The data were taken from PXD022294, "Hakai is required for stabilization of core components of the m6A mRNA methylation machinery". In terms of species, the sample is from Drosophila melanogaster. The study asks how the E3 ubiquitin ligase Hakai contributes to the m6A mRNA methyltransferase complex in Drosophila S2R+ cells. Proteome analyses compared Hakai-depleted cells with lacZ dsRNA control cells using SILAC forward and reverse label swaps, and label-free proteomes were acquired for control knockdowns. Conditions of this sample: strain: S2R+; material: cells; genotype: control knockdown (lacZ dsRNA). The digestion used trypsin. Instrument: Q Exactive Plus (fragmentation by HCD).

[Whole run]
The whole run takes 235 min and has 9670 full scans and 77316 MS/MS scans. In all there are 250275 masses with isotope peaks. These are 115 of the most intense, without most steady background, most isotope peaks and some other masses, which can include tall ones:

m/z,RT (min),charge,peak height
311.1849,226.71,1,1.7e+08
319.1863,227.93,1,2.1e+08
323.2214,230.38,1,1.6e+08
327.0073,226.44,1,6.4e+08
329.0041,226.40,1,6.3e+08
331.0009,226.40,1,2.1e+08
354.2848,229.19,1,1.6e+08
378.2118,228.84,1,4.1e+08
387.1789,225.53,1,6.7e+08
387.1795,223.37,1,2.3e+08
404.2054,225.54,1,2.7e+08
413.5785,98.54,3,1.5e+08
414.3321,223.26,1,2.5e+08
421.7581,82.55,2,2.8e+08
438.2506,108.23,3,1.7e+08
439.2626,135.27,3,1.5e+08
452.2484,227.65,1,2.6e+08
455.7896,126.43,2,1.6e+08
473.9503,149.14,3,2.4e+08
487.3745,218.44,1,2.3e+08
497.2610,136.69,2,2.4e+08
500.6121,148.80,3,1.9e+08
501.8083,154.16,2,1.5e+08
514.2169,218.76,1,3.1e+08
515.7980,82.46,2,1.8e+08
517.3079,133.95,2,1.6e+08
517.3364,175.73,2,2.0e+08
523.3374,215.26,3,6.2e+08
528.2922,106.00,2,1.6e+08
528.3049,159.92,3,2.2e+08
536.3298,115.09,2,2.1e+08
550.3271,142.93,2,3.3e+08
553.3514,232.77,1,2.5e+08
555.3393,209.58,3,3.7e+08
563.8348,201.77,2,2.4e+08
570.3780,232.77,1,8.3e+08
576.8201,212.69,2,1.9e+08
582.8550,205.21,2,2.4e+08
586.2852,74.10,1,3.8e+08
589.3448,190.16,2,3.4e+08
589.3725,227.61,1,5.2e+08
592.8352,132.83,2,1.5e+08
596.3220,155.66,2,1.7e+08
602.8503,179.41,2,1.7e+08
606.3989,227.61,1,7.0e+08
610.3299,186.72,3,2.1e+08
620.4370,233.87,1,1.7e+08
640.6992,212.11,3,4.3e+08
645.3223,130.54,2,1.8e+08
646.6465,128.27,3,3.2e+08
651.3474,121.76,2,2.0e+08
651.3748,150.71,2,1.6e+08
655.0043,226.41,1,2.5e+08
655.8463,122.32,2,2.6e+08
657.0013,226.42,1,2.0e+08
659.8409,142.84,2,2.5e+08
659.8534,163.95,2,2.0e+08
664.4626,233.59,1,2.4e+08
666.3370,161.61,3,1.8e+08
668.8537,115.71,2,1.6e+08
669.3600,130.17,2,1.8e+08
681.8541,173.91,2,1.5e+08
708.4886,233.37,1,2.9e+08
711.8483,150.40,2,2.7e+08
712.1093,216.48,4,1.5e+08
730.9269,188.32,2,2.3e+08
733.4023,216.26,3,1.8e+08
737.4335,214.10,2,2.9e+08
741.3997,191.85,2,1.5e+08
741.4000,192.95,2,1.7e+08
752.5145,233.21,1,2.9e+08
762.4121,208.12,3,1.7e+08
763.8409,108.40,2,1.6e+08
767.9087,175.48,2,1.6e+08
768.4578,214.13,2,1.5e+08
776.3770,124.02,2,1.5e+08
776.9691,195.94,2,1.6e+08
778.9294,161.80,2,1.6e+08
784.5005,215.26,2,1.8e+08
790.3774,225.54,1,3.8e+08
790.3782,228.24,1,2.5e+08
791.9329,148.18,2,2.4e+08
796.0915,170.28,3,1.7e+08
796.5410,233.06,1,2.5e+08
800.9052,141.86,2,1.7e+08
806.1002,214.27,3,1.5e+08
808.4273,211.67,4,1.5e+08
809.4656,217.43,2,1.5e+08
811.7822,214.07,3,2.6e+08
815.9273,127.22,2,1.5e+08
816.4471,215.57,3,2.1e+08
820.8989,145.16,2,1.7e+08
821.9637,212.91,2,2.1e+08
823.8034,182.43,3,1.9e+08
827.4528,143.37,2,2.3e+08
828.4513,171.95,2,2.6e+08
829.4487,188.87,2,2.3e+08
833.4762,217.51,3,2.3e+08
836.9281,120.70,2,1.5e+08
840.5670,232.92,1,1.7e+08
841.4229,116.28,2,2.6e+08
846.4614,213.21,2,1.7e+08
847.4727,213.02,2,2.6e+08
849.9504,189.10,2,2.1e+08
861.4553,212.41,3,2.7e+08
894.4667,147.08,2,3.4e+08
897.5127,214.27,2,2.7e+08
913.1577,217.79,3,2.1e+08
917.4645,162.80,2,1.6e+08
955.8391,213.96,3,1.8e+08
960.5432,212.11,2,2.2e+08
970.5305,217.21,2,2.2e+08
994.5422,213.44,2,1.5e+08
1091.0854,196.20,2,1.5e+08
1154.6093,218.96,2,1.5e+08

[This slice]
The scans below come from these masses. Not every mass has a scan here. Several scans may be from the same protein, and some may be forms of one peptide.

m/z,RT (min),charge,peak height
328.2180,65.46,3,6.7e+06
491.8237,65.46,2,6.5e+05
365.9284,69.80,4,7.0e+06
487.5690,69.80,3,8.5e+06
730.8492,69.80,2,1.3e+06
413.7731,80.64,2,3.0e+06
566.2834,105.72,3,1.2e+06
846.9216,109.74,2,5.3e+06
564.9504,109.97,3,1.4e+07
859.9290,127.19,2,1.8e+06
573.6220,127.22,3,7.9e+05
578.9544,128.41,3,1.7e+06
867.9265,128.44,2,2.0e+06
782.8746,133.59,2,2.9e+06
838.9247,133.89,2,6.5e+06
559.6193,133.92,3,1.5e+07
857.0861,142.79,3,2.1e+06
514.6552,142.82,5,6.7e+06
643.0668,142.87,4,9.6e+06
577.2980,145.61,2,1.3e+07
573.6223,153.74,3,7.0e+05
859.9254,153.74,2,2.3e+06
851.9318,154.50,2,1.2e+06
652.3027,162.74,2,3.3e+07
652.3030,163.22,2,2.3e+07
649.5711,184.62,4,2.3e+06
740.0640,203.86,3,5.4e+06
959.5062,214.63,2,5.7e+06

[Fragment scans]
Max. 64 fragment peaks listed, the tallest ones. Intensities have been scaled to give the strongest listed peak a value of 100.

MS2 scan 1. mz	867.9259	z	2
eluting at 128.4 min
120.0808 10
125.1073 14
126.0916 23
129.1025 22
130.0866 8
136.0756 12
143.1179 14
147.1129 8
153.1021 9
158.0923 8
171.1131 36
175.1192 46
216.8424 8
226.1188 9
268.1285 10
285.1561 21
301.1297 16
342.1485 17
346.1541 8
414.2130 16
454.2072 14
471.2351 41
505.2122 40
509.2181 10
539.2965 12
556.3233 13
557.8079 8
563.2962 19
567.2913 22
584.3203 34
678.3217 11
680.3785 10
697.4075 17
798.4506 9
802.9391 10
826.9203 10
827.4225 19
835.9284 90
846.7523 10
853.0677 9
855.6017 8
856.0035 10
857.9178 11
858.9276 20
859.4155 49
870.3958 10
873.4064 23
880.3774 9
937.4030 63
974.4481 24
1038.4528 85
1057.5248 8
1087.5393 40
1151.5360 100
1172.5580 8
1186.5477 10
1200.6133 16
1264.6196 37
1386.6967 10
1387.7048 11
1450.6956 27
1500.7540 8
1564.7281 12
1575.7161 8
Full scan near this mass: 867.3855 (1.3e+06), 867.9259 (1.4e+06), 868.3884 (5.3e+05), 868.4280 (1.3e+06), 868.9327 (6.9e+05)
Marked peaks: 143.1179 a1; 158.0923 y1-NH3; 171.1131 b1; 175.1192 y1; 268.1285 b2-NH3; 285.1561 b2; 301.1297 int. NW; 414.2130 int. NWI; 454.2072 b3-NH3; 471.2351 b3; 556.3233 a4; 563.2962 y4; 567.2913 b4-NH3; 584.3203 b4; 678.3217 y5; 680.3785 b5-NH3; 697.4075 b5; 798.4506 b6; 835.9284 p-CH4SO++; 858.9276 p-H2O++; 859.4155 p-NH3++; 873.4064 y8-CH4SO; 880.3774 y7; 937.4030 y8; 974.4481 y9-CH4SO; 1038.4528 y9; 1057.5248 b9; 1087.5393 y10-CH4SO; 1151.5360 y10; 1172.5580 b10; 1264.6196 y11; 1386.6967 y12-CH4SO; 1387.7048 y12-CH4SO M+1; 1450.6956 y12; 1564.7281 y13
Leading candidate: [Acetyl]-KNWILTGSDDM[Oxidation]QIR, 90%

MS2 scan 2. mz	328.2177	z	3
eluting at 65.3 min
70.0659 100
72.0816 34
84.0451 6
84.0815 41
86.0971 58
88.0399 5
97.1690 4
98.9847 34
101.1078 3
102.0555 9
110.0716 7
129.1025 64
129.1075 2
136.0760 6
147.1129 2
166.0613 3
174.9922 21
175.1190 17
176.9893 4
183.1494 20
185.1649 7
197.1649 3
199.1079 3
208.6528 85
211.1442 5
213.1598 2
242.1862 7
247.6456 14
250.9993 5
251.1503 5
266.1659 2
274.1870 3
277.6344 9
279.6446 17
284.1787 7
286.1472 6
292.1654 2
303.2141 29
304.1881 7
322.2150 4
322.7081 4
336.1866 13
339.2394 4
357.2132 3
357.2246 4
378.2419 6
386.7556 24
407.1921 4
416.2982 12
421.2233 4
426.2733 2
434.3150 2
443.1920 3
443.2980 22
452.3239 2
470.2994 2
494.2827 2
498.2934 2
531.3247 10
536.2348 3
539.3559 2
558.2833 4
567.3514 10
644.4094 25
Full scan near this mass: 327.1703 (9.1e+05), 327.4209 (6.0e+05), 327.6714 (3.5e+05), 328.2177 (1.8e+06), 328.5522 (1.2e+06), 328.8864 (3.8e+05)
Marked peaks: 70.0659 imm P; 84.0815 imm K-NH3; 86.0971 imm L/I; 88.0399 imm D; 101.1078 imm K; 175.1190 y1; 183.1494 a2; 208.6528 y3++; 211.1442 b2; 242.1862 int. LK; 266.1659 y4++; 284.1787 b5++; 303.2141 y2; 322.2150 p-H2O+++; 322.7081 y5++; 339.2394 b3; 357.2132 int. KLD; 378.2419 y6-NH3++; 386.7556 y6++; 416.2982 y3; 434.3150 b4-H2O; 443.2980 y7++; 452.3239 b4; 470.2994 int. LKLD; 531.3247 y4; 539.3559 a5; 567.3514 b5; 644.4094 y5
Leading candidate: PLKLDIKR, 99%
Apparently also in the isolation window: KYDEVLHM[Oxidation]VR [z=4] - 274.1870 y2; 292.1654 b2; 407.1921 b3; 421.2233 y3; 536.2348 b4; 558.2833 y4

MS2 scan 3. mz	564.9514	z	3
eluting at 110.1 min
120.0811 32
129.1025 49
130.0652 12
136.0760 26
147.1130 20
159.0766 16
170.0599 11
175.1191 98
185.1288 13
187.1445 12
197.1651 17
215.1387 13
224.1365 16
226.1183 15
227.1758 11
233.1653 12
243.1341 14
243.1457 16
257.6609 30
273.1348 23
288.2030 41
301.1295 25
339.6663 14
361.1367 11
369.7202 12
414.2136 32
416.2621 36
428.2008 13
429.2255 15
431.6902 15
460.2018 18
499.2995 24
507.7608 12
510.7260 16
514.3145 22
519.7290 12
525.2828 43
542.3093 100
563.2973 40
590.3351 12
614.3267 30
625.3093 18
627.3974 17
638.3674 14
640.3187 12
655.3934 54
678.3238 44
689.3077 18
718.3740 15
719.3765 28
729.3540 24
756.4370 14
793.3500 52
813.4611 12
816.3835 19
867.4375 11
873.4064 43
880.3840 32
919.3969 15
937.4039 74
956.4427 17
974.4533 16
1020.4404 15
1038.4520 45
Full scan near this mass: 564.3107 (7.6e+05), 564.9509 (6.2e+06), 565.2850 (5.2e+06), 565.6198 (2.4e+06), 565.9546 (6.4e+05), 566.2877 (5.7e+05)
Against scan 1, this peptide measures about 42.00 Da lighter. Shared peaks include that scan's y1, y4, y5, y7, y8 and y9. Shifted by that mass: scan 1's b2 to 243.1457, b3 to 429.2255, b4 to 542.3093, b5 to 655.3934, b6 to 756.4370.
Marked peaks: 159.0766 int. TG; 175.1191 y1; 187.1445 int. LT-CO; 215.1387 int. LT; 226.1183 b2-NH3; 227.1758 int. IL; 243.1457 b2; 273.1348 int. NW-CO; 288.2030 y2; 301.1295 int. NW; 339.6663 y5++; 361.1367 int. TGSD; 369.7202 b6-H2O++; 414.2136 int. NWI; 416.2621 y3; 429.2255 b3; 431.6902 y7-H2O++; 460.2018 y8-H2O++; 499.2995 y4-CH4SO; 510.7260 y9-H2O++; 514.3145 a4; 519.7290 y9++; 525.2828 b4-NH3; 542.3093 b4; 563.2973 y4; 614.3267 y5-CH4SO; 627.3974 a5; 638.3674 b5-NH3; 655.3934 b5; 678.3238 y5; 729.3540 y6-CH4SO; 756.4370 b6; 793.3500 y6; 813.4611 b7; 816.3835 y7-CH4SO; 873.4064 y8-CH4SO; 880.3840 y7; 919.3969 y8-H2O; 937.4039 y8; 974.4533 y9-CH4SO; 1020.4404 y9-H2O; 1038.4520 y9
Leading candidate: KNWILTGSDDM[Oxidation]QIR, 99%

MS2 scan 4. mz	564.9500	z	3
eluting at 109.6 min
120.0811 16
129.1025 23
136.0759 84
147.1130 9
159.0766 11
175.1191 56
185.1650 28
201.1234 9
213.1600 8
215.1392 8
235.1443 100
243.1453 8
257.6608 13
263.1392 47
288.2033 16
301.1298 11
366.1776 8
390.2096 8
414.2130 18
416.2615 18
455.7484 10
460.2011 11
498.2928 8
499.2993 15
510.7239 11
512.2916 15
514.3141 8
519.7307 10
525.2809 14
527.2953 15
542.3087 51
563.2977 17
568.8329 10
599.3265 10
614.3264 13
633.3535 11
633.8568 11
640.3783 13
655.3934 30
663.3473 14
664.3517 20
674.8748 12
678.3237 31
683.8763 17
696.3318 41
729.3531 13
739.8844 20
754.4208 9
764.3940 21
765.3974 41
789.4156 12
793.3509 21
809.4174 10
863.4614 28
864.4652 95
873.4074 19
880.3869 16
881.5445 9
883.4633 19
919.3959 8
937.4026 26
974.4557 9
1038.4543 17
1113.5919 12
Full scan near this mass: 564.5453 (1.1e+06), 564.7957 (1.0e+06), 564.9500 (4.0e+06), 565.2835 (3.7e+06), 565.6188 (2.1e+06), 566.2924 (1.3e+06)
The same precursor as scan 3 and at about the same time. Recurring here: that scan's y3, y4, y5, y6, y7, y8, y9 and y9++.
Marked peaks: 175.1191 y1; 243.1453 b2; 288.2033 y2; 414.2130 int. NWI; 416.2615 y3; 460.2011 y8-H2O++; 499.2993 y4-CH4SO; 510.7239 y9-H2O++; 514.3141 a4; 519.7307 y9++; 525.2809 b4-NH3; 527.2953 int. NWIL; 542.3087 b4; 563.2977 y4; 614.3264 y5-CH4SO; 655.3934 b5; 678.3237 y5; 729.3531 y6-CH4SO; 793.3509 y6; 873.4074 y8-CH4SO; 880.3869 y7; 883.4633 b8-NH3; 919.3959 y8-H2O; 937.4026 y8; 974.4557 y9-CH4SO; 1038.4543 y9
Leading candidate: KNWILTGSDDM[Oxidation]QIR, 99%

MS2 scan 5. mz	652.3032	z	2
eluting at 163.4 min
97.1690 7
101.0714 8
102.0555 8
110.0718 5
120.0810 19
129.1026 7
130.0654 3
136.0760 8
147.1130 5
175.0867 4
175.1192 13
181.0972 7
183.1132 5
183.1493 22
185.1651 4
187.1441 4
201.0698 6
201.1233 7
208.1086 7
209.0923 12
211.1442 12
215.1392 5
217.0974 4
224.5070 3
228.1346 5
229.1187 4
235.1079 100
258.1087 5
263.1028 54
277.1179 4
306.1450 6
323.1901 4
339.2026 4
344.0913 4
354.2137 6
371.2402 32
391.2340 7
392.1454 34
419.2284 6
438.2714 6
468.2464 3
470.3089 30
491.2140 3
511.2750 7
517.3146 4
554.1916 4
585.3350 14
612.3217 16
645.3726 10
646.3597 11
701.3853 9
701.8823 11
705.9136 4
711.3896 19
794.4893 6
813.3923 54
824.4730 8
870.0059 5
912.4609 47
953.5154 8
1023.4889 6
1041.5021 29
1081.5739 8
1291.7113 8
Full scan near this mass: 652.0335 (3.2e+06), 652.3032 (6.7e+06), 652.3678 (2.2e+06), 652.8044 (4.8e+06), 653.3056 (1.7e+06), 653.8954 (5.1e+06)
Marked peaks: 102.0555 imm E; 120.0810 imm F; 175.1192 y1; 201.1233 int. EV-CO; 229.1187 int. EV; 235.1079 a2; 263.1028 b2; 277.1179 int. FE; 344.0913 int. C[Nethylmaleimide]D; 354.2137 y3-NH3; 371.2402 y3; 392.1454 b3; 470.3089 y4; 491.2140 b4; 585.3350 y5; 813.3923 y6; 912.4609 y7; 1023.4889 y8-H2O; 1041.5021 y8
Leading candidate: DFEVC[Nethylmaleimide]DVPVR, 99%

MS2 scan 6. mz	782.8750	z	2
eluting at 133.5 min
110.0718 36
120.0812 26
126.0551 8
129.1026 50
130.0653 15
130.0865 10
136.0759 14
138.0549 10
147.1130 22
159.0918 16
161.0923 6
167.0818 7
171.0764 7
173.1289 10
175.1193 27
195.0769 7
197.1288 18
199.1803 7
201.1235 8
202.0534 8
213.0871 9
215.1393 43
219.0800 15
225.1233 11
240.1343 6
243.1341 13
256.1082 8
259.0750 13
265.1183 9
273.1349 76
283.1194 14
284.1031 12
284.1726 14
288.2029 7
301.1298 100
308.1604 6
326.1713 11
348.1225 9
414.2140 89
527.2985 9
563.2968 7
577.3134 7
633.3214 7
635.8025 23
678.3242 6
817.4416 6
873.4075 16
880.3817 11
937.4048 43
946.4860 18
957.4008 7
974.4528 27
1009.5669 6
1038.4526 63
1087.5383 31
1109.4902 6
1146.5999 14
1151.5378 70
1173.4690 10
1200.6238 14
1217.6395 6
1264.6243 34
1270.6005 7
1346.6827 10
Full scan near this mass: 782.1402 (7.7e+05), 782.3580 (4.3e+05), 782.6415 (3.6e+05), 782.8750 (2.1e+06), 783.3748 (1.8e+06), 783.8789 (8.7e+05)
Compared with scan 4, the neutral mass is about 128.09 Da lighter. The peaks in common include that scan's y1, y2, y4, y5, y7, y8 and y9. Moved by the same mass: that scan's b4 to 414.2140 (b3 here), b5 to 527.2985 (b4 here).
Marked peaks: 159.0918 imm W; 175.1193 y1; 197.1288 int. LT-H2O; 215.1393 int. LT; 273.1349 a2; 283.1194 b2-H2O; 284.1031 b2-NH3; 288.2029 y2; 301.1298 b2; 414.2140 b3; 527.2985 b4; 563.2968 y4; 678.3242 y5; 873.4075 y8-CH4SO; 880.3817 y7; 937.4048 y8; 974.4528 y9-CH4SO; 1038.4526 y9; 1087.5383 y10-CH4SO; 1151.5378 y10; 1200.6238 y11-CH4SO; 1264.6243 y11
Leading candidate: NWILTGSDDM[Oxidation]QIR, 99%

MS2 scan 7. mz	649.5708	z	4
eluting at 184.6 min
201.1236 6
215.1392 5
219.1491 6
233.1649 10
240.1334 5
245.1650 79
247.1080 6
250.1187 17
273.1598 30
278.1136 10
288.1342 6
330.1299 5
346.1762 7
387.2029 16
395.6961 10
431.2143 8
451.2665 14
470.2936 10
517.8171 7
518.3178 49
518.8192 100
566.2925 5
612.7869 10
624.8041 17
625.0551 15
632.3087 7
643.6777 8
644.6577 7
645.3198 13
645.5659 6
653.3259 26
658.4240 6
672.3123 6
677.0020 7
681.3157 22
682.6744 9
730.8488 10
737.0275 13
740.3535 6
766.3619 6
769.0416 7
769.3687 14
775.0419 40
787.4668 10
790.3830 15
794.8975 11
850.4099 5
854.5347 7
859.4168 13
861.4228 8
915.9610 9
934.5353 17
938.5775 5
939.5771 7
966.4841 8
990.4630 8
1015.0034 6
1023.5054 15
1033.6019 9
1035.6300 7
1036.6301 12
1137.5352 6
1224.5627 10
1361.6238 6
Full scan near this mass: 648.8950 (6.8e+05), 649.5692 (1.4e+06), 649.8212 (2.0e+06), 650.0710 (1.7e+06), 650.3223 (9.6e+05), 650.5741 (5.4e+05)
Marked peaks: 215.1392 int. TL; 245.1650 a2; 250.1187 int. NY-CO; 273.1598 b2; 278.1136 int. NY; 387.2029 b3; 395.6961 y6++; 431.2143 y7++; 451.2665 y3; 470.2936 int. LEKV; 566.2925 y4; 612.7869 y10++; 644.6577 y16+++; 645.3198 p-NH3++++; 645.5659 p-NH3++++ M+1; 653.3259 y5; 672.3123 y11-H2O++; 681.3157 y11++; 682.6744 y17+++; 730.8488 y12++; 737.0275 y18+++; 775.0419 y19+++; 790.3830 y6; 794.8975 y13++; 850.4099 y14-H2O++; 859.4168 y14++; 861.4228 y7; 915.9610 y15++; 966.4841 y16++; 990.4630 y8; 1023.5054 y17++; 1137.5352 y9; 1224.5627 y10; 1361.6238 y11
Leading candidate: [Delta:H(2)C(2)]-VFNYNTLEKVHSFEAHSDYLR, 70%

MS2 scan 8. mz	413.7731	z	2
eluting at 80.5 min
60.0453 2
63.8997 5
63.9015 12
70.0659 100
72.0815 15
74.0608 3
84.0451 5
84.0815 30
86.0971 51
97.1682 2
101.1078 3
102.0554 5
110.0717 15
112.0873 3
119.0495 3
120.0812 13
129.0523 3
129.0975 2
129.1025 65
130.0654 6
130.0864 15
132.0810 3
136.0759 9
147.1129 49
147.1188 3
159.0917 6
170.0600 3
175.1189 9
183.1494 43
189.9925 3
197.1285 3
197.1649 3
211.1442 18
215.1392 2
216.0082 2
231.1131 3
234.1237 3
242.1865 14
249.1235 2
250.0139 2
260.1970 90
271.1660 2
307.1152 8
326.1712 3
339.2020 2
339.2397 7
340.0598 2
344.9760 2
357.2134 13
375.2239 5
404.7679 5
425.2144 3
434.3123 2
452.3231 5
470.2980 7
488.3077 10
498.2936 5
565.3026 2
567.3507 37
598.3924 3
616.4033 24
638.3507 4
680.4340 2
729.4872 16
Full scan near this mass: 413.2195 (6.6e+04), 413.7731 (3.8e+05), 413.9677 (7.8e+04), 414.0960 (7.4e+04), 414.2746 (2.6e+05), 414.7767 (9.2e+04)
Relative to scan 2, this peptide measures about 156.10 Da lighter. Recurring here: that scan's b2, b3, b4 and b5. Shifted by that mass: that scan's y2 to 147.1129 (y1 here), y3 to 260.1970 (y2 here), y4 to 375.2239 (y3 here), y5 to 488.3077 (y4 here).
Marked peaks: 70.0659 imm P; 84.0815 imm K-NH3; 86.0971 imm L/I; 101.1078 imm K; 129.1025 y1-H2O; 130.0864 y1-NH3; 147.1129 y1; 183.1494 a2; 211.1442 b2; 242.1865 y2-H2O; 260.1970 y2; 339.2397 b3; 357.2134 y3-H2O; 375.2239 y3; 404.7679 p-H2O++; 434.3123 b4-H2O; 452.3231 b4; 470.2980 y4-H2O; 488.3077 y4; 567.3507 b5; 598.3924 y5-H2O; 616.4033 y5; 680.4340 b6; 729.4872 y6
Leading candidate: PLKLDIK, 99%

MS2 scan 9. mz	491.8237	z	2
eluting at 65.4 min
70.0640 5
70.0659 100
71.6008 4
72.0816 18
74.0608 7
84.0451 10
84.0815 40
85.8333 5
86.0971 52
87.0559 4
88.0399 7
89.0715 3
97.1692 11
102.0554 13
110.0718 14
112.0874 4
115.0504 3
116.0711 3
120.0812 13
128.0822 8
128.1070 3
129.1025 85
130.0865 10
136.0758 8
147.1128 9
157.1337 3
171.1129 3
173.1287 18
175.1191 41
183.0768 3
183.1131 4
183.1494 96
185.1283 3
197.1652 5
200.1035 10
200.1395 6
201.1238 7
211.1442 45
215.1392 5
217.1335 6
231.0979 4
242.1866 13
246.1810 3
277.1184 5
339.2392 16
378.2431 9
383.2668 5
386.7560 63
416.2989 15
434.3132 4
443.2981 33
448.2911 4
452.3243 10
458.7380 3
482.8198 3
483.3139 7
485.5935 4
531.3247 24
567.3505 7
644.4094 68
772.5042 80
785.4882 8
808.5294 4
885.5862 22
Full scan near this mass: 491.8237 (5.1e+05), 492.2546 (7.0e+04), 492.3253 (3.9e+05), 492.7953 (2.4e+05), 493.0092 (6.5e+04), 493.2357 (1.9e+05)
Same neutral mass as scan 2, in a different charge state and at about the same time. The peaks in common include scan 2's b4, b5, y1, y3, y4, y5, y6++ and y7++.
Marked peaks: 70.0659 imm P; 84.0815 imm K-NH3; 86.0971 imm L/I; 88.0399 imm D; 112.0874 imm R-NH3; 175.1191 y1; 183.1494 a2; 211.1442 b2; 242.1866 int. LK; 339.2392 b3; 378.2431 y6-NH3++; 386.7560 y6++; 416.2989 y3; 434.3132 b4-H2O; 443.2981 y7++; 452.3243 b4; 482.8198 p-H2O++; 483.3139 p-NH3++; 531.3247 y4; 567.3505 b5; 644.4094 y5; 772.5042 y6; 808.5294 b7; 885.5862 y7
Leading candidate: PLKLDIKR, 99%

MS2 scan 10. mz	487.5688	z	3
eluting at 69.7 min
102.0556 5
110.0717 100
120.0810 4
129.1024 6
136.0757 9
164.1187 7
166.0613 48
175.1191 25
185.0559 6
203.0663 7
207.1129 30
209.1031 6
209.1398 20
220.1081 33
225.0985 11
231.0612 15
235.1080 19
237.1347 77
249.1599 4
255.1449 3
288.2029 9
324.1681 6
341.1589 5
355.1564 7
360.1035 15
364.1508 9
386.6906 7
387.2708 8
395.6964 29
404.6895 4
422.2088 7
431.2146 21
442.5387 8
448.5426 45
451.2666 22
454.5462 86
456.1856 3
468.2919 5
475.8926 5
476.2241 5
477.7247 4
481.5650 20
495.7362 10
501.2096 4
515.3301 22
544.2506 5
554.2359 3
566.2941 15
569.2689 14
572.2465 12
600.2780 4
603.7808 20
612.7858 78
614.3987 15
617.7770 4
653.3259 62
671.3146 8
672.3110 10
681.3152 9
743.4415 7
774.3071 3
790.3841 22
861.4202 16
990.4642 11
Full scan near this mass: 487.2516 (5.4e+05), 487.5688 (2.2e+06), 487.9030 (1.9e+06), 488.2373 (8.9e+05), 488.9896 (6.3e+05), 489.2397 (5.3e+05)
Marked peaks: 102.0556 imm E; 110.0717 imm H; 120.0810 imm F; 136.0757 imm Y; 175.1191 y1; 185.0559 int. SD-H2O; 203.0663 int. SD; 207.1129 int. SF-CO; 209.1031 int. AH; 209.1398 a2; 225.0985 int. HS; 235.1080 int. SF; 237.1347 b2; 288.2029 y2; 324.1681 b3; 364.1508 int. SFE; 386.6906 y6-H2O++; 395.6964 y6++; 404.6895 b7++; 422.2088 y7-H2O++; 431.2146 y7++; 451.2666 y3; 454.5462 y11+++; 481.5650 p-H2O+++; 495.7362 y8++; 501.2096 int. HSFE; 566.2941 y4; 569.2689 y9++; 600.2780 b5; 603.7808 y10-H2O++; 612.7858 y10++; 653.3259 y5; 671.3146 b6; 672.3110 y11-H2O++; 681.3152 y11++; 790.3841 y6; 861.4202 y7; 990.4642 y8
Leading candidate: VHSFEAHSDYLR, 99%

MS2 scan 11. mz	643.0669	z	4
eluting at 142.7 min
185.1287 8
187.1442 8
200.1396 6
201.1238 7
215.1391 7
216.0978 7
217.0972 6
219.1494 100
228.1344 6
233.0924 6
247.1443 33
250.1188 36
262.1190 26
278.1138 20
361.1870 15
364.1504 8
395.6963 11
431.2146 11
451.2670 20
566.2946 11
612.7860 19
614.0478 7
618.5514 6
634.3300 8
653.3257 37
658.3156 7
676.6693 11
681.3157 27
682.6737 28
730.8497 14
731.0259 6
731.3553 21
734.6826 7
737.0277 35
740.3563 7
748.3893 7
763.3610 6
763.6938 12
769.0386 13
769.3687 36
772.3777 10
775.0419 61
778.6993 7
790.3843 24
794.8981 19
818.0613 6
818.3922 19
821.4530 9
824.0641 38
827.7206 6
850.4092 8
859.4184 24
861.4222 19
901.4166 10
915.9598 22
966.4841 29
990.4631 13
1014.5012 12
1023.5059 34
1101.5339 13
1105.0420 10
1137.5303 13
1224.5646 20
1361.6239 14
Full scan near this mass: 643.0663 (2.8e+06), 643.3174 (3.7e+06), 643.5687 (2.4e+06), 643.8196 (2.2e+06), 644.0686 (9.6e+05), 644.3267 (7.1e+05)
Relative to scan 10, this peptide measures about 1108.55 Da heavier. Shared peaks include that scan's y5, y6, y6++, y7, y7++, y8, y10++ and y11++. Moved by the same mass, divided by the ion's charge: scan 10's y11+++ to 824.0641 (y20+++ here).
Marked peaks: 187.1442 int. TL-CO; 215.1391 int. TL; 216.0978 int. NT; 219.1494 a2; 247.1443 b2; 250.1188 int. NY-CO; 262.1190 int. FN; 278.1138 int. NY; 361.1870 b3; 364.1504 int. SFE; 395.6963 y6++; 431.2146 y7++; 451.2670 y3; 566.2946 y4; 612.7860 y10++; 653.3257 y5; 681.3157 y11++; 682.6737 y17+++; 730.8497 y12++; 731.3553 y12++ M+1; 737.0277 y18+++; 772.3777 y6-H2O; 775.0419 y19+++; 790.3843 y6; 794.8981 y13++; 824.0641 y20+++; 850.4092 y14-H2O++; 859.4184 y14++; 861.4222 y7; 915.9598 y15++; 966.4841 y16++; 990.4631 y8; 1014.5012 y17-H2O++; 1023.5059 y17++; 1105.0420 y18++; 1137.5303 y9; 1224.5646 y10; 1361.6239 y11
Leading candidate: VFNYNTLEKVHSFEAHSDYLR, 99%

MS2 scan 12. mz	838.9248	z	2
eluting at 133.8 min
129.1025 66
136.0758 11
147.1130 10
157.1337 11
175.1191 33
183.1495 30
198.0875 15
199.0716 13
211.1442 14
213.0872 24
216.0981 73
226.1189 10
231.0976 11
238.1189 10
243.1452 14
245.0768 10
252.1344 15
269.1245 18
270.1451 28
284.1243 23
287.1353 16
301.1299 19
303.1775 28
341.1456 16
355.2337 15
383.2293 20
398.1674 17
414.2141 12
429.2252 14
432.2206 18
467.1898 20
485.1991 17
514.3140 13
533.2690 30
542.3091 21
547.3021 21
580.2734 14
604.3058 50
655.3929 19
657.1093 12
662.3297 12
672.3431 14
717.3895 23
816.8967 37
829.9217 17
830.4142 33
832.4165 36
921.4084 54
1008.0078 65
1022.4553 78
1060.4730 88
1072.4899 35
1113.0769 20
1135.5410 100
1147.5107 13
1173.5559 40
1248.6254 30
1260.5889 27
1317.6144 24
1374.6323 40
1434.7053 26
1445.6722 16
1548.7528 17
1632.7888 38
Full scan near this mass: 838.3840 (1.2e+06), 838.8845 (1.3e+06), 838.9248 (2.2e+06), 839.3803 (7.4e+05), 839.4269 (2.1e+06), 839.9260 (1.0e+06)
Against scan 4, the neutral mass is about 15.99 Da lighter. The peaks in common include scan 4's b2, b4, b5 and y1. Moved by the same mass: scan 4's y4 to 547.3021, y5 to 662.3297, y8 to 921.4084, y9 to 1022.4553.
Marked peaks: 175.1191 y1; 226.1189 b2-NH3; 243.1452 b2; 414.2141 int. NWI; 429.2252 b3; 514.3140 a4; 542.3091 b4; 547.3021 y4; 655.3929 b5; 662.3297 y5; 829.9217 p-H2O++; 830.4142 p-NH3++; 921.4084 y8; 1022.4553 y9; 1135.5410 y10; 1248.6254 y11; 1434.7053 y12; 1548.7528 y13
Leading candidate: KNWILTGSDDMQIR, 99%
Apparently also in the isolation window: ETAGGSLC[Nethylmaleimide]DLATEQR [z=2] - 231.0976 b2; 303.1775 y2; 432.2206 y3; 533.2690 y4; 604.3058 y5; 717.3895 y6; 832.4165 y7; 1060.4730 y8; 1173.5559 y9; 1260.5889 y10; 1317.6144 y11; 1374.6323 y12; 1445.6722 y13

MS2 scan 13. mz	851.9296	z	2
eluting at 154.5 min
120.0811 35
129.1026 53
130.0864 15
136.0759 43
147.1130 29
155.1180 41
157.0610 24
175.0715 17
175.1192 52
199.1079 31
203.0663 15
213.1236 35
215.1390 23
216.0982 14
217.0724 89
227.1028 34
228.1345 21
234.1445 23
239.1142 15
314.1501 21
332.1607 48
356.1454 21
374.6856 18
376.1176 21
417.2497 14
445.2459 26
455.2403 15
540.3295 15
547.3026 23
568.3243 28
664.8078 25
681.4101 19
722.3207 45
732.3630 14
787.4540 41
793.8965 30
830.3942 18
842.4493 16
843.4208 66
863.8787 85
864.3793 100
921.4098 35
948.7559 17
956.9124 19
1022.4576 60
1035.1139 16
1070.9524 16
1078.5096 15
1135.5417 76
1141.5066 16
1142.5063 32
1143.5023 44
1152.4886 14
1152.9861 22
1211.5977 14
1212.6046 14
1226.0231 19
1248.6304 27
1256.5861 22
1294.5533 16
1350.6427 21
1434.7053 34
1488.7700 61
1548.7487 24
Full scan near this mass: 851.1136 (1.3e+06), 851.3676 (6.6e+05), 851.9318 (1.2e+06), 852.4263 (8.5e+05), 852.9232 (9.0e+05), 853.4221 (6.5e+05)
Against scan 12, this peptide measures about 26.01 Da heavier. Recurring here: that scan's y1, y4, y8, y9, y10, y11, y12 and y13. Shifted by that mass: that scan's b3 to 455.2403, b4 to 568.3243, b5 to 681.4101.
Marked peaks: 155.1180 b1; 175.1192 y1; 455.2403 b3; 540.3295 a4; 547.3026 y4; 568.3243 b4; 681.4101 b5; 843.4208 p-NH3++; 921.4098 y8; 1022.4576 y9; 1135.5417 y10; 1248.6304 y11; 1434.7053 y12; 1548.7487 y13
Leading candidate: [Delta:H(2)C(2)]-KNWILTGSDDMQIR, 80%

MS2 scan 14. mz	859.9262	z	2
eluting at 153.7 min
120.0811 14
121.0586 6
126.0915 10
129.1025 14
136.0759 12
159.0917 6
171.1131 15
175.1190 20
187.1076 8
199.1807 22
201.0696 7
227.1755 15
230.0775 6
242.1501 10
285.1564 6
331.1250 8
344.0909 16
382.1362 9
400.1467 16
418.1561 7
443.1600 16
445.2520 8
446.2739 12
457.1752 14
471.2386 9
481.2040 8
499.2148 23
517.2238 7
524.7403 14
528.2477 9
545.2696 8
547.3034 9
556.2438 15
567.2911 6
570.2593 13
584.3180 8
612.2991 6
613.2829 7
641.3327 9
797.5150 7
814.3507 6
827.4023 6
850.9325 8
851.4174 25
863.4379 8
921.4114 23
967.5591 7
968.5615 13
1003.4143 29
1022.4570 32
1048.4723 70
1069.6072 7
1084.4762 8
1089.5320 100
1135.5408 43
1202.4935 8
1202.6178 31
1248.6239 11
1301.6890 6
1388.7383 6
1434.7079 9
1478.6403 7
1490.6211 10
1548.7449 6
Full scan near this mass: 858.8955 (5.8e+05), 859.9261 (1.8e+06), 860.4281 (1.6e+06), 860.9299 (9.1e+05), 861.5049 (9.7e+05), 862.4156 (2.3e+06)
Compared with scan 1, the neutral mass is about 16.00 Da lighter. Recurring here: that scan's b1, b2, b3, b4 and y1. Moved by the same mass: scan 1's y4 to 547.3034, y8 to 921.4114, y9 to 1022.4570, y10 to 1135.5408, y11 to 1248.6239.
Marked peaks: 159.0917 imm W; 171.1131 b1; 175.1190 y1; 285.1564 b2; 471.2386 b3; 547.3034 y4; 567.2911 b4-NH3; 584.3180 b4; 850.9325 p-H2O++; 851.4174 p-NH3++; 921.4114 y8; 1022.4570 y9; 1135.5408 y10; 1248.6239 y11; 1434.7079 y12; 1548.7449 y13
Leading candidate: [Acetyl]-KNWILTGSDDMQIR, 85%

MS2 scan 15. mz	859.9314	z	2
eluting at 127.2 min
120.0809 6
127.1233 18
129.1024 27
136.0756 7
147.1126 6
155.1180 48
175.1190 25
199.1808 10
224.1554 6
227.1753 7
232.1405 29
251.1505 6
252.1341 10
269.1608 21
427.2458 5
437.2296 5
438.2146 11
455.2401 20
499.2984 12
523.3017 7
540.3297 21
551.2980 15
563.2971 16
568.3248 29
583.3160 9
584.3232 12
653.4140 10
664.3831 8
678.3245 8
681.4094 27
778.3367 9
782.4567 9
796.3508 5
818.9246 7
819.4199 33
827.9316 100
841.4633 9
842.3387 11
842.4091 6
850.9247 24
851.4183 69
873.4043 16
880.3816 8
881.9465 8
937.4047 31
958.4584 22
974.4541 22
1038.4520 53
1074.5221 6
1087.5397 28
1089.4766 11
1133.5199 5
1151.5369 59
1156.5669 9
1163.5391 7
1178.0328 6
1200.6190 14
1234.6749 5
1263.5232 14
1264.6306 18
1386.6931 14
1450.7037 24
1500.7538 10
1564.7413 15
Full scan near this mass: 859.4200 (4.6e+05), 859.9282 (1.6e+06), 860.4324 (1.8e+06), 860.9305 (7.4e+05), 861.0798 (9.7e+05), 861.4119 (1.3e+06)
Against scan 3, this peptide measures about 26.02 Da heavier. Shared peaks include that scan's y1, y4, y5, y7, y8 and y9. Moved by the same mass: that scan's b2 to 269.1608, b3 to 455.2401, b4 to 568.3248, b5 to 681.4094, b6 to 782.4567.
Marked peaks: 127.1233 a1; 155.1180 b1; 175.1190 y1; 199.1808 int. IL-CO; 227.1753 int. IL; 251.1505 b2-H2O; 252.1341 b2-NH3; 269.1608 b2; 427.2458 a3; 437.2296 b3-H2O; 438.2146 b3-NH3; 455.2401 b3; 499.2984 y4-CH4SO; 540.3297 a4; 551.2980 b4-NH3; 563.2971 y4; 568.3248 b4; 653.4140 a5; 664.3831 b5-NH3; 678.3245 y5; 681.4094 b5; 782.4567 b6; 827.9316 p-CH4SO++; 850.9247 p-H2O++; 851.4183 p-NH3++; 873.4043 y8-CH4SO; 880.3816 y7; 937.4047 y8; 974.4541 y9-CH4SO; 1038.4520 y9; 1087.5397 y10-CH4SO; 1133.5199 y10-H2O; 1151.5369 y10; 1156.5669 b10; 1200.6190 y11-CH4SO; 1264.6306 y11; 1386.6931 y12-CH4SO; 1450.7037 y12; 1500.7538 y13-CH4SO; 1564.7413 y13
Leading candidate: [Delta:H(2)C(2)]-KNWILTGSDDM[Oxidation]QIR, 90%

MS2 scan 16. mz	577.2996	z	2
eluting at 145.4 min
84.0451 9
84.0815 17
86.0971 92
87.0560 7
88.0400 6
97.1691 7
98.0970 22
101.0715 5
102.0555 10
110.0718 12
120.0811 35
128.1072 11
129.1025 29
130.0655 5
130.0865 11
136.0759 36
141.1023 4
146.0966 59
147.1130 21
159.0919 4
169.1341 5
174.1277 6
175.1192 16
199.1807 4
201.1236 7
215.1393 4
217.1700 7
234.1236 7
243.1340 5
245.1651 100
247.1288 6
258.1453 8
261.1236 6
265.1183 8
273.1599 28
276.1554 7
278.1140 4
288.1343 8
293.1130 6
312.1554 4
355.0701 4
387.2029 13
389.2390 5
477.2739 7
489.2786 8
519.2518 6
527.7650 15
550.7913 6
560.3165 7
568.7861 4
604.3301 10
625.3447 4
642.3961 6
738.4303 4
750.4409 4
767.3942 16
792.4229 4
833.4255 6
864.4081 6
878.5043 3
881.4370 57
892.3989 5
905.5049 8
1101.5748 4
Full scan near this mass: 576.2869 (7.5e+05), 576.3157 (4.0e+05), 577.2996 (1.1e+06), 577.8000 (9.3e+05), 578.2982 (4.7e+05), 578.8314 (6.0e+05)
Marked peaks: 84.0451 imm E-H2O; 84.0815 imm K-NH3; 86.0971 imm L/I; 87.0560 imm N; 98.0970 a1; 102.0555 imm E; 120.0811 imm F; 129.1025 y1-H2O; 130.0865 y1-NH3; 136.0759 imm Y; 147.1130 y1; 215.1393 int. TL; 243.1340 int. LE; 245.1651 a2; 258.1453 y2-H2O; 273.1599 b2; 276.1554 y2; 278.1140 int. NY; 387.2029 b3; 389.2390 y3; 568.7861 p-NH3++; 604.3301 y5; 767.3942 y6; 864.4081 y7-NH3; 881.4370 y7
Leading candidate: [Delta:H(2)C(2)]-VFNYNTLEK, 65%

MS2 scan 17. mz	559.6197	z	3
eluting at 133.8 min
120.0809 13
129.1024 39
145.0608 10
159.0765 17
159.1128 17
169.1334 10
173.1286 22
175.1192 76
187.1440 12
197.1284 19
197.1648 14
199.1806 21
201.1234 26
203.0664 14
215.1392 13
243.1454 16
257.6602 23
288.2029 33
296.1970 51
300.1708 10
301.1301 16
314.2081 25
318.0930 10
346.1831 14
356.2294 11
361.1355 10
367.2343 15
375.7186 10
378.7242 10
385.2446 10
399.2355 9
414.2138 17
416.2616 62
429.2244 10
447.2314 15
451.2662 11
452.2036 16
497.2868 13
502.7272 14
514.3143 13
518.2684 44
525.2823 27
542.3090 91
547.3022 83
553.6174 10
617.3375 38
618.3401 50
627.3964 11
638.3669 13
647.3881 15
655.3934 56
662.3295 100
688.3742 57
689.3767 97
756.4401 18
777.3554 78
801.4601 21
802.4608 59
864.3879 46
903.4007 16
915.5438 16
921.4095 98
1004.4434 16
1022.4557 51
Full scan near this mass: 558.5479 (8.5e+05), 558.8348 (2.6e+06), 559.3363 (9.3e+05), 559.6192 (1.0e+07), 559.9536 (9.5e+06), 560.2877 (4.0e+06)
Same neutral mass as scan 12, in a different charge state and at about the same time. Shared peaks include scan 12's b3, b4, b5, y1, y4, y5, y8 and y9.
Marked peaks: 145.0608 int. GS; 159.0765 int. TG; 175.1192 y1; 187.1440 int. LT-CO; 197.1284 int. LT-H2O; 203.0664 int. SD; 215.1392 int. LT; 243.1454 b2; 288.2029 y2; 300.1708 int. WI; 301.1301 int. NW; 318.0930 int. SDD; 361.1355 int. TGSD; 378.7242 b6++; 385.2446 int. ILTG; 399.2355 y3-NH3; 414.2138 int. NWI; 416.2616 y3; 429.2244 b3; 452.2036 y8-H2O++; 502.7272 y9-H2O++; 514.3143 a4; 525.2823 b4-NH3; 542.3090 b4; 547.3022 y4; 553.6174 p-H2O+++; 627.3964 a5; 638.3669 b5-NH3; 655.3934 b5; 662.3295 y5; 756.4401 b6; 777.3554 y6; 864.3879 y7; 903.4007 y8-H2O; 921.4095 y8; 1004.4434 y9-H2O; 1022.4557 y9
Leading candidate: KNWILTGSDDMQIR, 99%

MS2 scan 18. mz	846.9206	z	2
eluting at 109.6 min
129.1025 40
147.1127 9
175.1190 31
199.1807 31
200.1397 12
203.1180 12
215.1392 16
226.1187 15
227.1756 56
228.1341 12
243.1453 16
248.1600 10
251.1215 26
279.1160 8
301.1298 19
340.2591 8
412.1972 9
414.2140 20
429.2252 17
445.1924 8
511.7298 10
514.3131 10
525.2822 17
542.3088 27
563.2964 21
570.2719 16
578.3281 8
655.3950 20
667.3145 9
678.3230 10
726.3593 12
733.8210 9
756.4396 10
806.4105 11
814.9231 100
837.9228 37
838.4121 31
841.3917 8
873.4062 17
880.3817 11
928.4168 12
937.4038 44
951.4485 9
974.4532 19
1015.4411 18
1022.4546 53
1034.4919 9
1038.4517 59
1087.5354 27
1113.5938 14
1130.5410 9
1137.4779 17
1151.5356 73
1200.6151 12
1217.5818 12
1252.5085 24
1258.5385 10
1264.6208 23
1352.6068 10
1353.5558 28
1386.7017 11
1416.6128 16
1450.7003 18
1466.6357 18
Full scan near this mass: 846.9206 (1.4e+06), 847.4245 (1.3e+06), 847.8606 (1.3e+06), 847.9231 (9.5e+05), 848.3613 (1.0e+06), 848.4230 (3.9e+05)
The same neutral mass as scan 4, in a different charge state and at about the same time. Recurring here: scan 4's b4, b5, y1, y4, y5, y7, y8 and y9.
Marked peaks: 175.1190 y1; 226.1187 b2-NH3; 243.1453 b2; 412.1972 b3-NH3; 414.2140 int. NWI; 429.2252 b3; 514.3131 a4; 525.2822 b4-NH3; 542.3088 b4; 563.2964 y4; 655.3950 b5; 678.3230 y5; 756.4396 b6; 814.9231 p-CH4SO++; 837.9228 p-H2O++; 838.4121 p-NH3++; 873.4062 y8-CH4SO; 880.3817 y7; 937.4038 y8; 974.4532 y9-CH4SO; 1038.4517 y9; 1087.5354 y10-CH4SO; 1130.5410 b10; 1151.5356 y10; 1200.6151 y11-CH4SO; 1264.6208 y11; 1386.7017 y12-CH4SO; 1450.7003 y12
Leading candidate: KNWILTGSDDM[Oxidation]QIR, 99%
Apparently also in the isolation window: FMGTDQSSDGVTFM[Oxidation]R [z=2] - 279.1160 b2; 570.2719 y4; 726.3593 y6; 841.3917 y7; 928.4168 y8; 1258.5385 y11; 1416.6128 y13

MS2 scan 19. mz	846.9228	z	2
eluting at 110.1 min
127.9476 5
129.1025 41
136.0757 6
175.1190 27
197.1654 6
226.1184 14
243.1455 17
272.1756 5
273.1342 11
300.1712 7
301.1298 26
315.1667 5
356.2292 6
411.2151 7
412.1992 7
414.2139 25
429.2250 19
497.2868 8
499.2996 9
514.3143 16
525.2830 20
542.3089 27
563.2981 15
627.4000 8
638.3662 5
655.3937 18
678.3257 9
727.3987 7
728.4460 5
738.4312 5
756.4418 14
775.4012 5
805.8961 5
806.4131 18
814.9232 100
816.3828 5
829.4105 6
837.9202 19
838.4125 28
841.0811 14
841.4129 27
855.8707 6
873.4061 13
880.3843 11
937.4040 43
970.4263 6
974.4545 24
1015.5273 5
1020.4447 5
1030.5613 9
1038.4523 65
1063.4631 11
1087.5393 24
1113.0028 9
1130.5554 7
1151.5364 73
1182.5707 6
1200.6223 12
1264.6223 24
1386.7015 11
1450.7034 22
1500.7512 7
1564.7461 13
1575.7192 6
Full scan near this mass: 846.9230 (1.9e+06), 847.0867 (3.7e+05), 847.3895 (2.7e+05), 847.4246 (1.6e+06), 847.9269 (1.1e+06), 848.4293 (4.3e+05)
The same neutral mass as scan 3, in a different charge state and at about the same time. Recurring here: scan 3's b5, b6, y1, y4, y5, y7, y8 and y9.
Marked peaks: 175.1190 y1; 226.1184 b2-NH3; 243.1455 b2; 272.1756 int. WI-CO; 273.1342 int. NW-CO; 300.1712 int. WI; 301.1298 int. NW; 411.2151 b3-H2O; 412.1992 b3-NH3; 414.2139 int. NWI; 429.2250 b3; 499.2996 y4-CH4SO; 514.3143 a4; 525.2830 b4-NH3; 542.3089 b4; 563.2981 y4; 627.4000 a5; 638.3662 b5-NH3; 655.3937 b5; 678.3257 y5; 728.4460 a6; 738.4312 b6-H2O; 756.4418 b6; 814.9232 p-CH4SO++; 816.3828 y7-CH4SO; 837.9202 p-H2O++; 838.4125 p-NH3++; 873.4061 y8-CH4SO; 880.3843 y7; 937.4040 y8; 974.4545 y9-CH4SO; 1015.5273 b9; 1020.4447 y9-H2O; 1038.4523 y9; 1087.5393 y10-CH4SO; 1130.5554 b10; 1151.5364 y10; 1200.6223 y11-CH4SO; 1264.6223 y11; 1386.7015 y12-CH4SO; 1450.7034 y12; 1500.7512 y13-CH4SO; 1564.7461 y13
Leading candidate: KNWILTGSDDM[Oxidation]QIR, 99%

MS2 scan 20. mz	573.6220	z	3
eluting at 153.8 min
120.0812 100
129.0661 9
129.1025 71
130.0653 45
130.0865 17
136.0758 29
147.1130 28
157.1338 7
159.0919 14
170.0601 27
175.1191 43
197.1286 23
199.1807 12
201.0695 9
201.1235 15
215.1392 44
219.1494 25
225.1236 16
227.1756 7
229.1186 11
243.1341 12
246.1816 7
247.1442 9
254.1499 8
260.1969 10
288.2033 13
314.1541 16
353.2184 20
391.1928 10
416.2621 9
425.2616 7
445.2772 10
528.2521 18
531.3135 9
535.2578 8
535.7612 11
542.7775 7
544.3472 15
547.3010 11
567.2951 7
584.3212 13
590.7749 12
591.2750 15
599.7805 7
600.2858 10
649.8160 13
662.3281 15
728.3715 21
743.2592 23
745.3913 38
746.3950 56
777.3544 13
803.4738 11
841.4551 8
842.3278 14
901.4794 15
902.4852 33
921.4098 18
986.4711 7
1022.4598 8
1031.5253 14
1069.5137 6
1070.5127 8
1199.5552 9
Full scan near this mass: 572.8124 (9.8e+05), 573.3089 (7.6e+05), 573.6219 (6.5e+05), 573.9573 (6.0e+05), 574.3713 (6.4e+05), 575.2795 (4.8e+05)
Same neutral mass and time as scan 14, whose b4, y4, y8 and y9 recur. So it is probably the same peptide, though this scan can't settle it alone.
Marked peaks: none made
Leading candidate: unidentified

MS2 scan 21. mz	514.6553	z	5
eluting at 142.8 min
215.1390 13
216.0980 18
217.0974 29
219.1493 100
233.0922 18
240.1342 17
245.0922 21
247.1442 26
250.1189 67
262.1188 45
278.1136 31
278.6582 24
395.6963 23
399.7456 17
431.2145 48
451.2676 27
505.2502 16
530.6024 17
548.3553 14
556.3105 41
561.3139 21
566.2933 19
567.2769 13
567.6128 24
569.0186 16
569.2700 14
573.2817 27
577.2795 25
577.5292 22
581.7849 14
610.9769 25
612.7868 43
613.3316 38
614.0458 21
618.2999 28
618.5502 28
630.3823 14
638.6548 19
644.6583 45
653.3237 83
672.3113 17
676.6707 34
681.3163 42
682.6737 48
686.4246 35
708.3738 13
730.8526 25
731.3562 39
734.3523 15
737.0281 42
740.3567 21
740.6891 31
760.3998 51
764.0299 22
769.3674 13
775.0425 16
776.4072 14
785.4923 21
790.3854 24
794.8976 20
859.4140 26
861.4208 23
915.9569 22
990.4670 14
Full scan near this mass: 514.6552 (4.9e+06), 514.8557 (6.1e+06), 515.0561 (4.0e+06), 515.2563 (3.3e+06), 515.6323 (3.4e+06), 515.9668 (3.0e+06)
Same neutral mass as scan 11, at another charge and at about the same time. The peaks in common include that scan's y11++, y12++, y13++, y14++, y15++, y17+++, y18+++ and y19+++.
Marked peaks: 215.1390 int. TL; 216.0980 int. NT; 219.1493 a2; 247.1442 b2; 250.1189 int. NY-CO; 262.1188 int. FN; 278.1136 int. NY; 395.6963 y6++; 431.2145 y7++; 451.2676 y3; 566.2933 y4; 569.2700 y9++; 573.2817 y14+++; 610.9769 y15+++; 612.7868 y10++; 644.6583 y16+++; 653.3237 y5; 672.3113 y11-H2O++; 681.3163 y11++; 682.6737 y17+++; 730.8526 y12++; 731.3562 y12++ M+1; 737.0281 y18+++; 775.0425 y19+++; 790.3854 y6; 794.8976 y13++; 859.4140 y14++; 861.4208 y7; 915.9569 y15++; 990.4670 y8
Leading candidate: VFNYNTLEKVHSFEAHSDYLR, 99%
Apparently also in the isolation window: LKAPYIVFGPPGTGK [z=3] - 556.3105 y6; 613.3316 y7; 686.4246 b6; 760.3998 y8; 785.4923 b7

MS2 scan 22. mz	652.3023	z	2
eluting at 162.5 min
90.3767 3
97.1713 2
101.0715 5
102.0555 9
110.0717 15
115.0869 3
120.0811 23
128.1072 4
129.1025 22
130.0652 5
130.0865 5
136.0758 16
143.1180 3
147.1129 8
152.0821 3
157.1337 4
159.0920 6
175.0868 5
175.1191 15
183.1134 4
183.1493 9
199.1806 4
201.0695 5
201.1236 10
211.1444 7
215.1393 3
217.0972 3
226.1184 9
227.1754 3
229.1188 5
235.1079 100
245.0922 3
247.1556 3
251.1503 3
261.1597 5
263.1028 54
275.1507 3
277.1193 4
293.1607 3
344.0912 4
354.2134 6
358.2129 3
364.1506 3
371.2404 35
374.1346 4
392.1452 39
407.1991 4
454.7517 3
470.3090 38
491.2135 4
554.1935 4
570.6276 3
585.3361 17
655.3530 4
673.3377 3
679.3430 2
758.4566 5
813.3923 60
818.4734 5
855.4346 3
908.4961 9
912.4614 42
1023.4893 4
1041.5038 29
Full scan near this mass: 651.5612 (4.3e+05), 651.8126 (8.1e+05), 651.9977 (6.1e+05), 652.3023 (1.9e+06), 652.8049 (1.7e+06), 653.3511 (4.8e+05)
The same precursor as scan 5. Recurring here: scan 5's b4, y1, y3, y4, y5, y6, y7 and y8.
Marked peaks: 102.0555 imm E; 120.0811 imm F; 175.1191 y1; 201.1236 int. EV-CO; 229.1188 int. EV; 235.1079 a2; 245.0922 b2-H2O; 263.1028 b2; 277.1193 int. FE; 344.0912 int. C[Nethylmaleimide]D; 354.2134 y3-NH3; 364.1506 a3; 371.2404 y3; 374.1346 b3-H2O; 392.1452 b3; 407.1991 y6++; 470.3090 y4; 491.2135 b4; 585.3361 y5; 813.3923 y6; 912.4614 y7; 1023.4893 y8-H2O; 1041.5038 y8
Leading candidate: DFEVC[Nethylmaleimide]DVPVR, 99%

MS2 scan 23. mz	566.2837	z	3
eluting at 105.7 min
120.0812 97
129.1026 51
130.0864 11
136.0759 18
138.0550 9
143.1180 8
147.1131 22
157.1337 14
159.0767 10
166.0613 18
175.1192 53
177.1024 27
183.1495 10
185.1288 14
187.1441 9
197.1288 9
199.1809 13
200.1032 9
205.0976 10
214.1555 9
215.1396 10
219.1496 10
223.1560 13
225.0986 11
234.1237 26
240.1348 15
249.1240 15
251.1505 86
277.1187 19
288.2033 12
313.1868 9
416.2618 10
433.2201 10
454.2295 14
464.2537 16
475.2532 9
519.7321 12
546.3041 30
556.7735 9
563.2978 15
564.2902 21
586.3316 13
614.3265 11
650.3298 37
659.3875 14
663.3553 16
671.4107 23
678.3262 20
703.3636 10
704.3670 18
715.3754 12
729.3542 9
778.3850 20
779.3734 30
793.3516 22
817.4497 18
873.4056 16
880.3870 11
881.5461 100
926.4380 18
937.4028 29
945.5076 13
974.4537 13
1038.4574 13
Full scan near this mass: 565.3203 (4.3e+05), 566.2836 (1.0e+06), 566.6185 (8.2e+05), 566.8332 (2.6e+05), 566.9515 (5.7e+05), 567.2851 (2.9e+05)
Compared with scan 3, the neutral mass is about 4.00 Da heavier. Shared peaks include that scan's y3, y4, y5, y6, y7, y8, y9 and y9++. Shifted by that mass: that scan's b3 to 433.2201, b4 to 546.3041, b5 to 659.3875, b7 to 817.4497.
Marked peaks: 175.1192 y1; 288.2033 y2; 416.2618 y3; 433.2201 b3; 519.7321 y9++; 546.3041 b4; 563.2978 y4; 614.3265 y5-CH4SO; 659.3875 b5; 678.3262 y5; 729.3542 y6-CH4SO; 793.3516 y6; 817.4497 b7; 873.4056 y8-CH4SO; 880.3870 y7; 937.4028 y8; 974.4537 y9-CH4SO; 1038.4574 y9
Leading candidate: KNW[Trp->Kynurenin]ILTGSDDM[Oxidation]QIR, 85%

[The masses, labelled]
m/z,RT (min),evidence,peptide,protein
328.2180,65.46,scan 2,PLKLDIKR,beta'COP
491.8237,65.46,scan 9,PLKLDIKR,beta'COP
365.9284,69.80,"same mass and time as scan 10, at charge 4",VHSFEAHSDYLR,beta'COP
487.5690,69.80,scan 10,VHSFEAHSDYLR,beta'COP
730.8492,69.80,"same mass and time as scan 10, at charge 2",VHSFEAHSDYLR,beta'COP
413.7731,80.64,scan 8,PLKLDIK,beta'COP
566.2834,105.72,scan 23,KNW[Trp->Kynurenin]ILTGSDDM[Oxidation]QIR,beta'COP
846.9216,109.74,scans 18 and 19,KNWILTGSDDM[Oxidation]QIR,beta'COP
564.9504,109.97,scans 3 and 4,KNWILTGSDDM[Oxidation]QIR,beta'COP
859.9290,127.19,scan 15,[Delta:H(2)C(2)]-KNWILTGSDDM[Oxidation]QIR,beta'COP
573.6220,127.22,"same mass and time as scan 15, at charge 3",[Delta:H(2)C(2)]-KNWILTGSDDM[Oxidation]QIR,beta'COP
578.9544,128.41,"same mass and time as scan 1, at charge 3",[Acetyl]-KNWILTGSDDM[Oxidation]QIR,beta'COP
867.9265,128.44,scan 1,[Acetyl]-KNWILTGSDDM[Oxidation]QIR,beta'COP
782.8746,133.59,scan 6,NWILTGSDDM[Oxidation]QIR,beta'COP
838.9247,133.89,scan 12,KNWILTGSDDMQIR,beta'COP
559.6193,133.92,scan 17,KNWILTGSDDMQIR,beta'COP
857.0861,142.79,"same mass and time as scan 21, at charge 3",VFNYNTLEKVHSFEAHSDYLR,beta'COP
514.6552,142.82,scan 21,VFNYNTLEKVHSFEAHSDYLR,beta'COP
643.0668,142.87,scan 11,VFNYNTLEKVHSFEAHSDYLR,beta'COP
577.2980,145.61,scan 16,[Delta:H(2)C(2)]-VFNYNTLEK (uncertain),"beta'COP, if the peptide is right"
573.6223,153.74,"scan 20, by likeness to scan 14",[Acetyl]-KNWILTGSDDMQIR,beta'COP
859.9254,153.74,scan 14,[Acetyl]-KNWILTGSDDMQIR,beta'COP
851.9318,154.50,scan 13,[Delta:H(2)C(2)]-KNWILTGSDDMQIR (uncertain),"beta'COP, if the peptide is right"
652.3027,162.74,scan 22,DFEVC[Nethylmaleimide]DVPVR,beta'COP
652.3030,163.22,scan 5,DFEVC[Nethylmaleimide]DVPVR,beta'COP
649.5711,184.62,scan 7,[Delta:H(2)C(2)]-VFNYNTLEKVHSFEAHSDYLR (uncertain),"beta'COP, if the peptide is right"
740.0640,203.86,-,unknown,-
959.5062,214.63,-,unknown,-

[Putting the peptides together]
- Scans 1, 2, 3, 4, 5, 6, 8, 9, 10, 11, 12, 14, 15, 17, 18, 19, 21, 22 and 23: 7 peptides of Coatomer subunit beta' (beta'COP, O62621). These scans cover residues 2-9, 52-61 and 69-103 of its 914 residues. Scans 7, 13 and 16 may belong here too.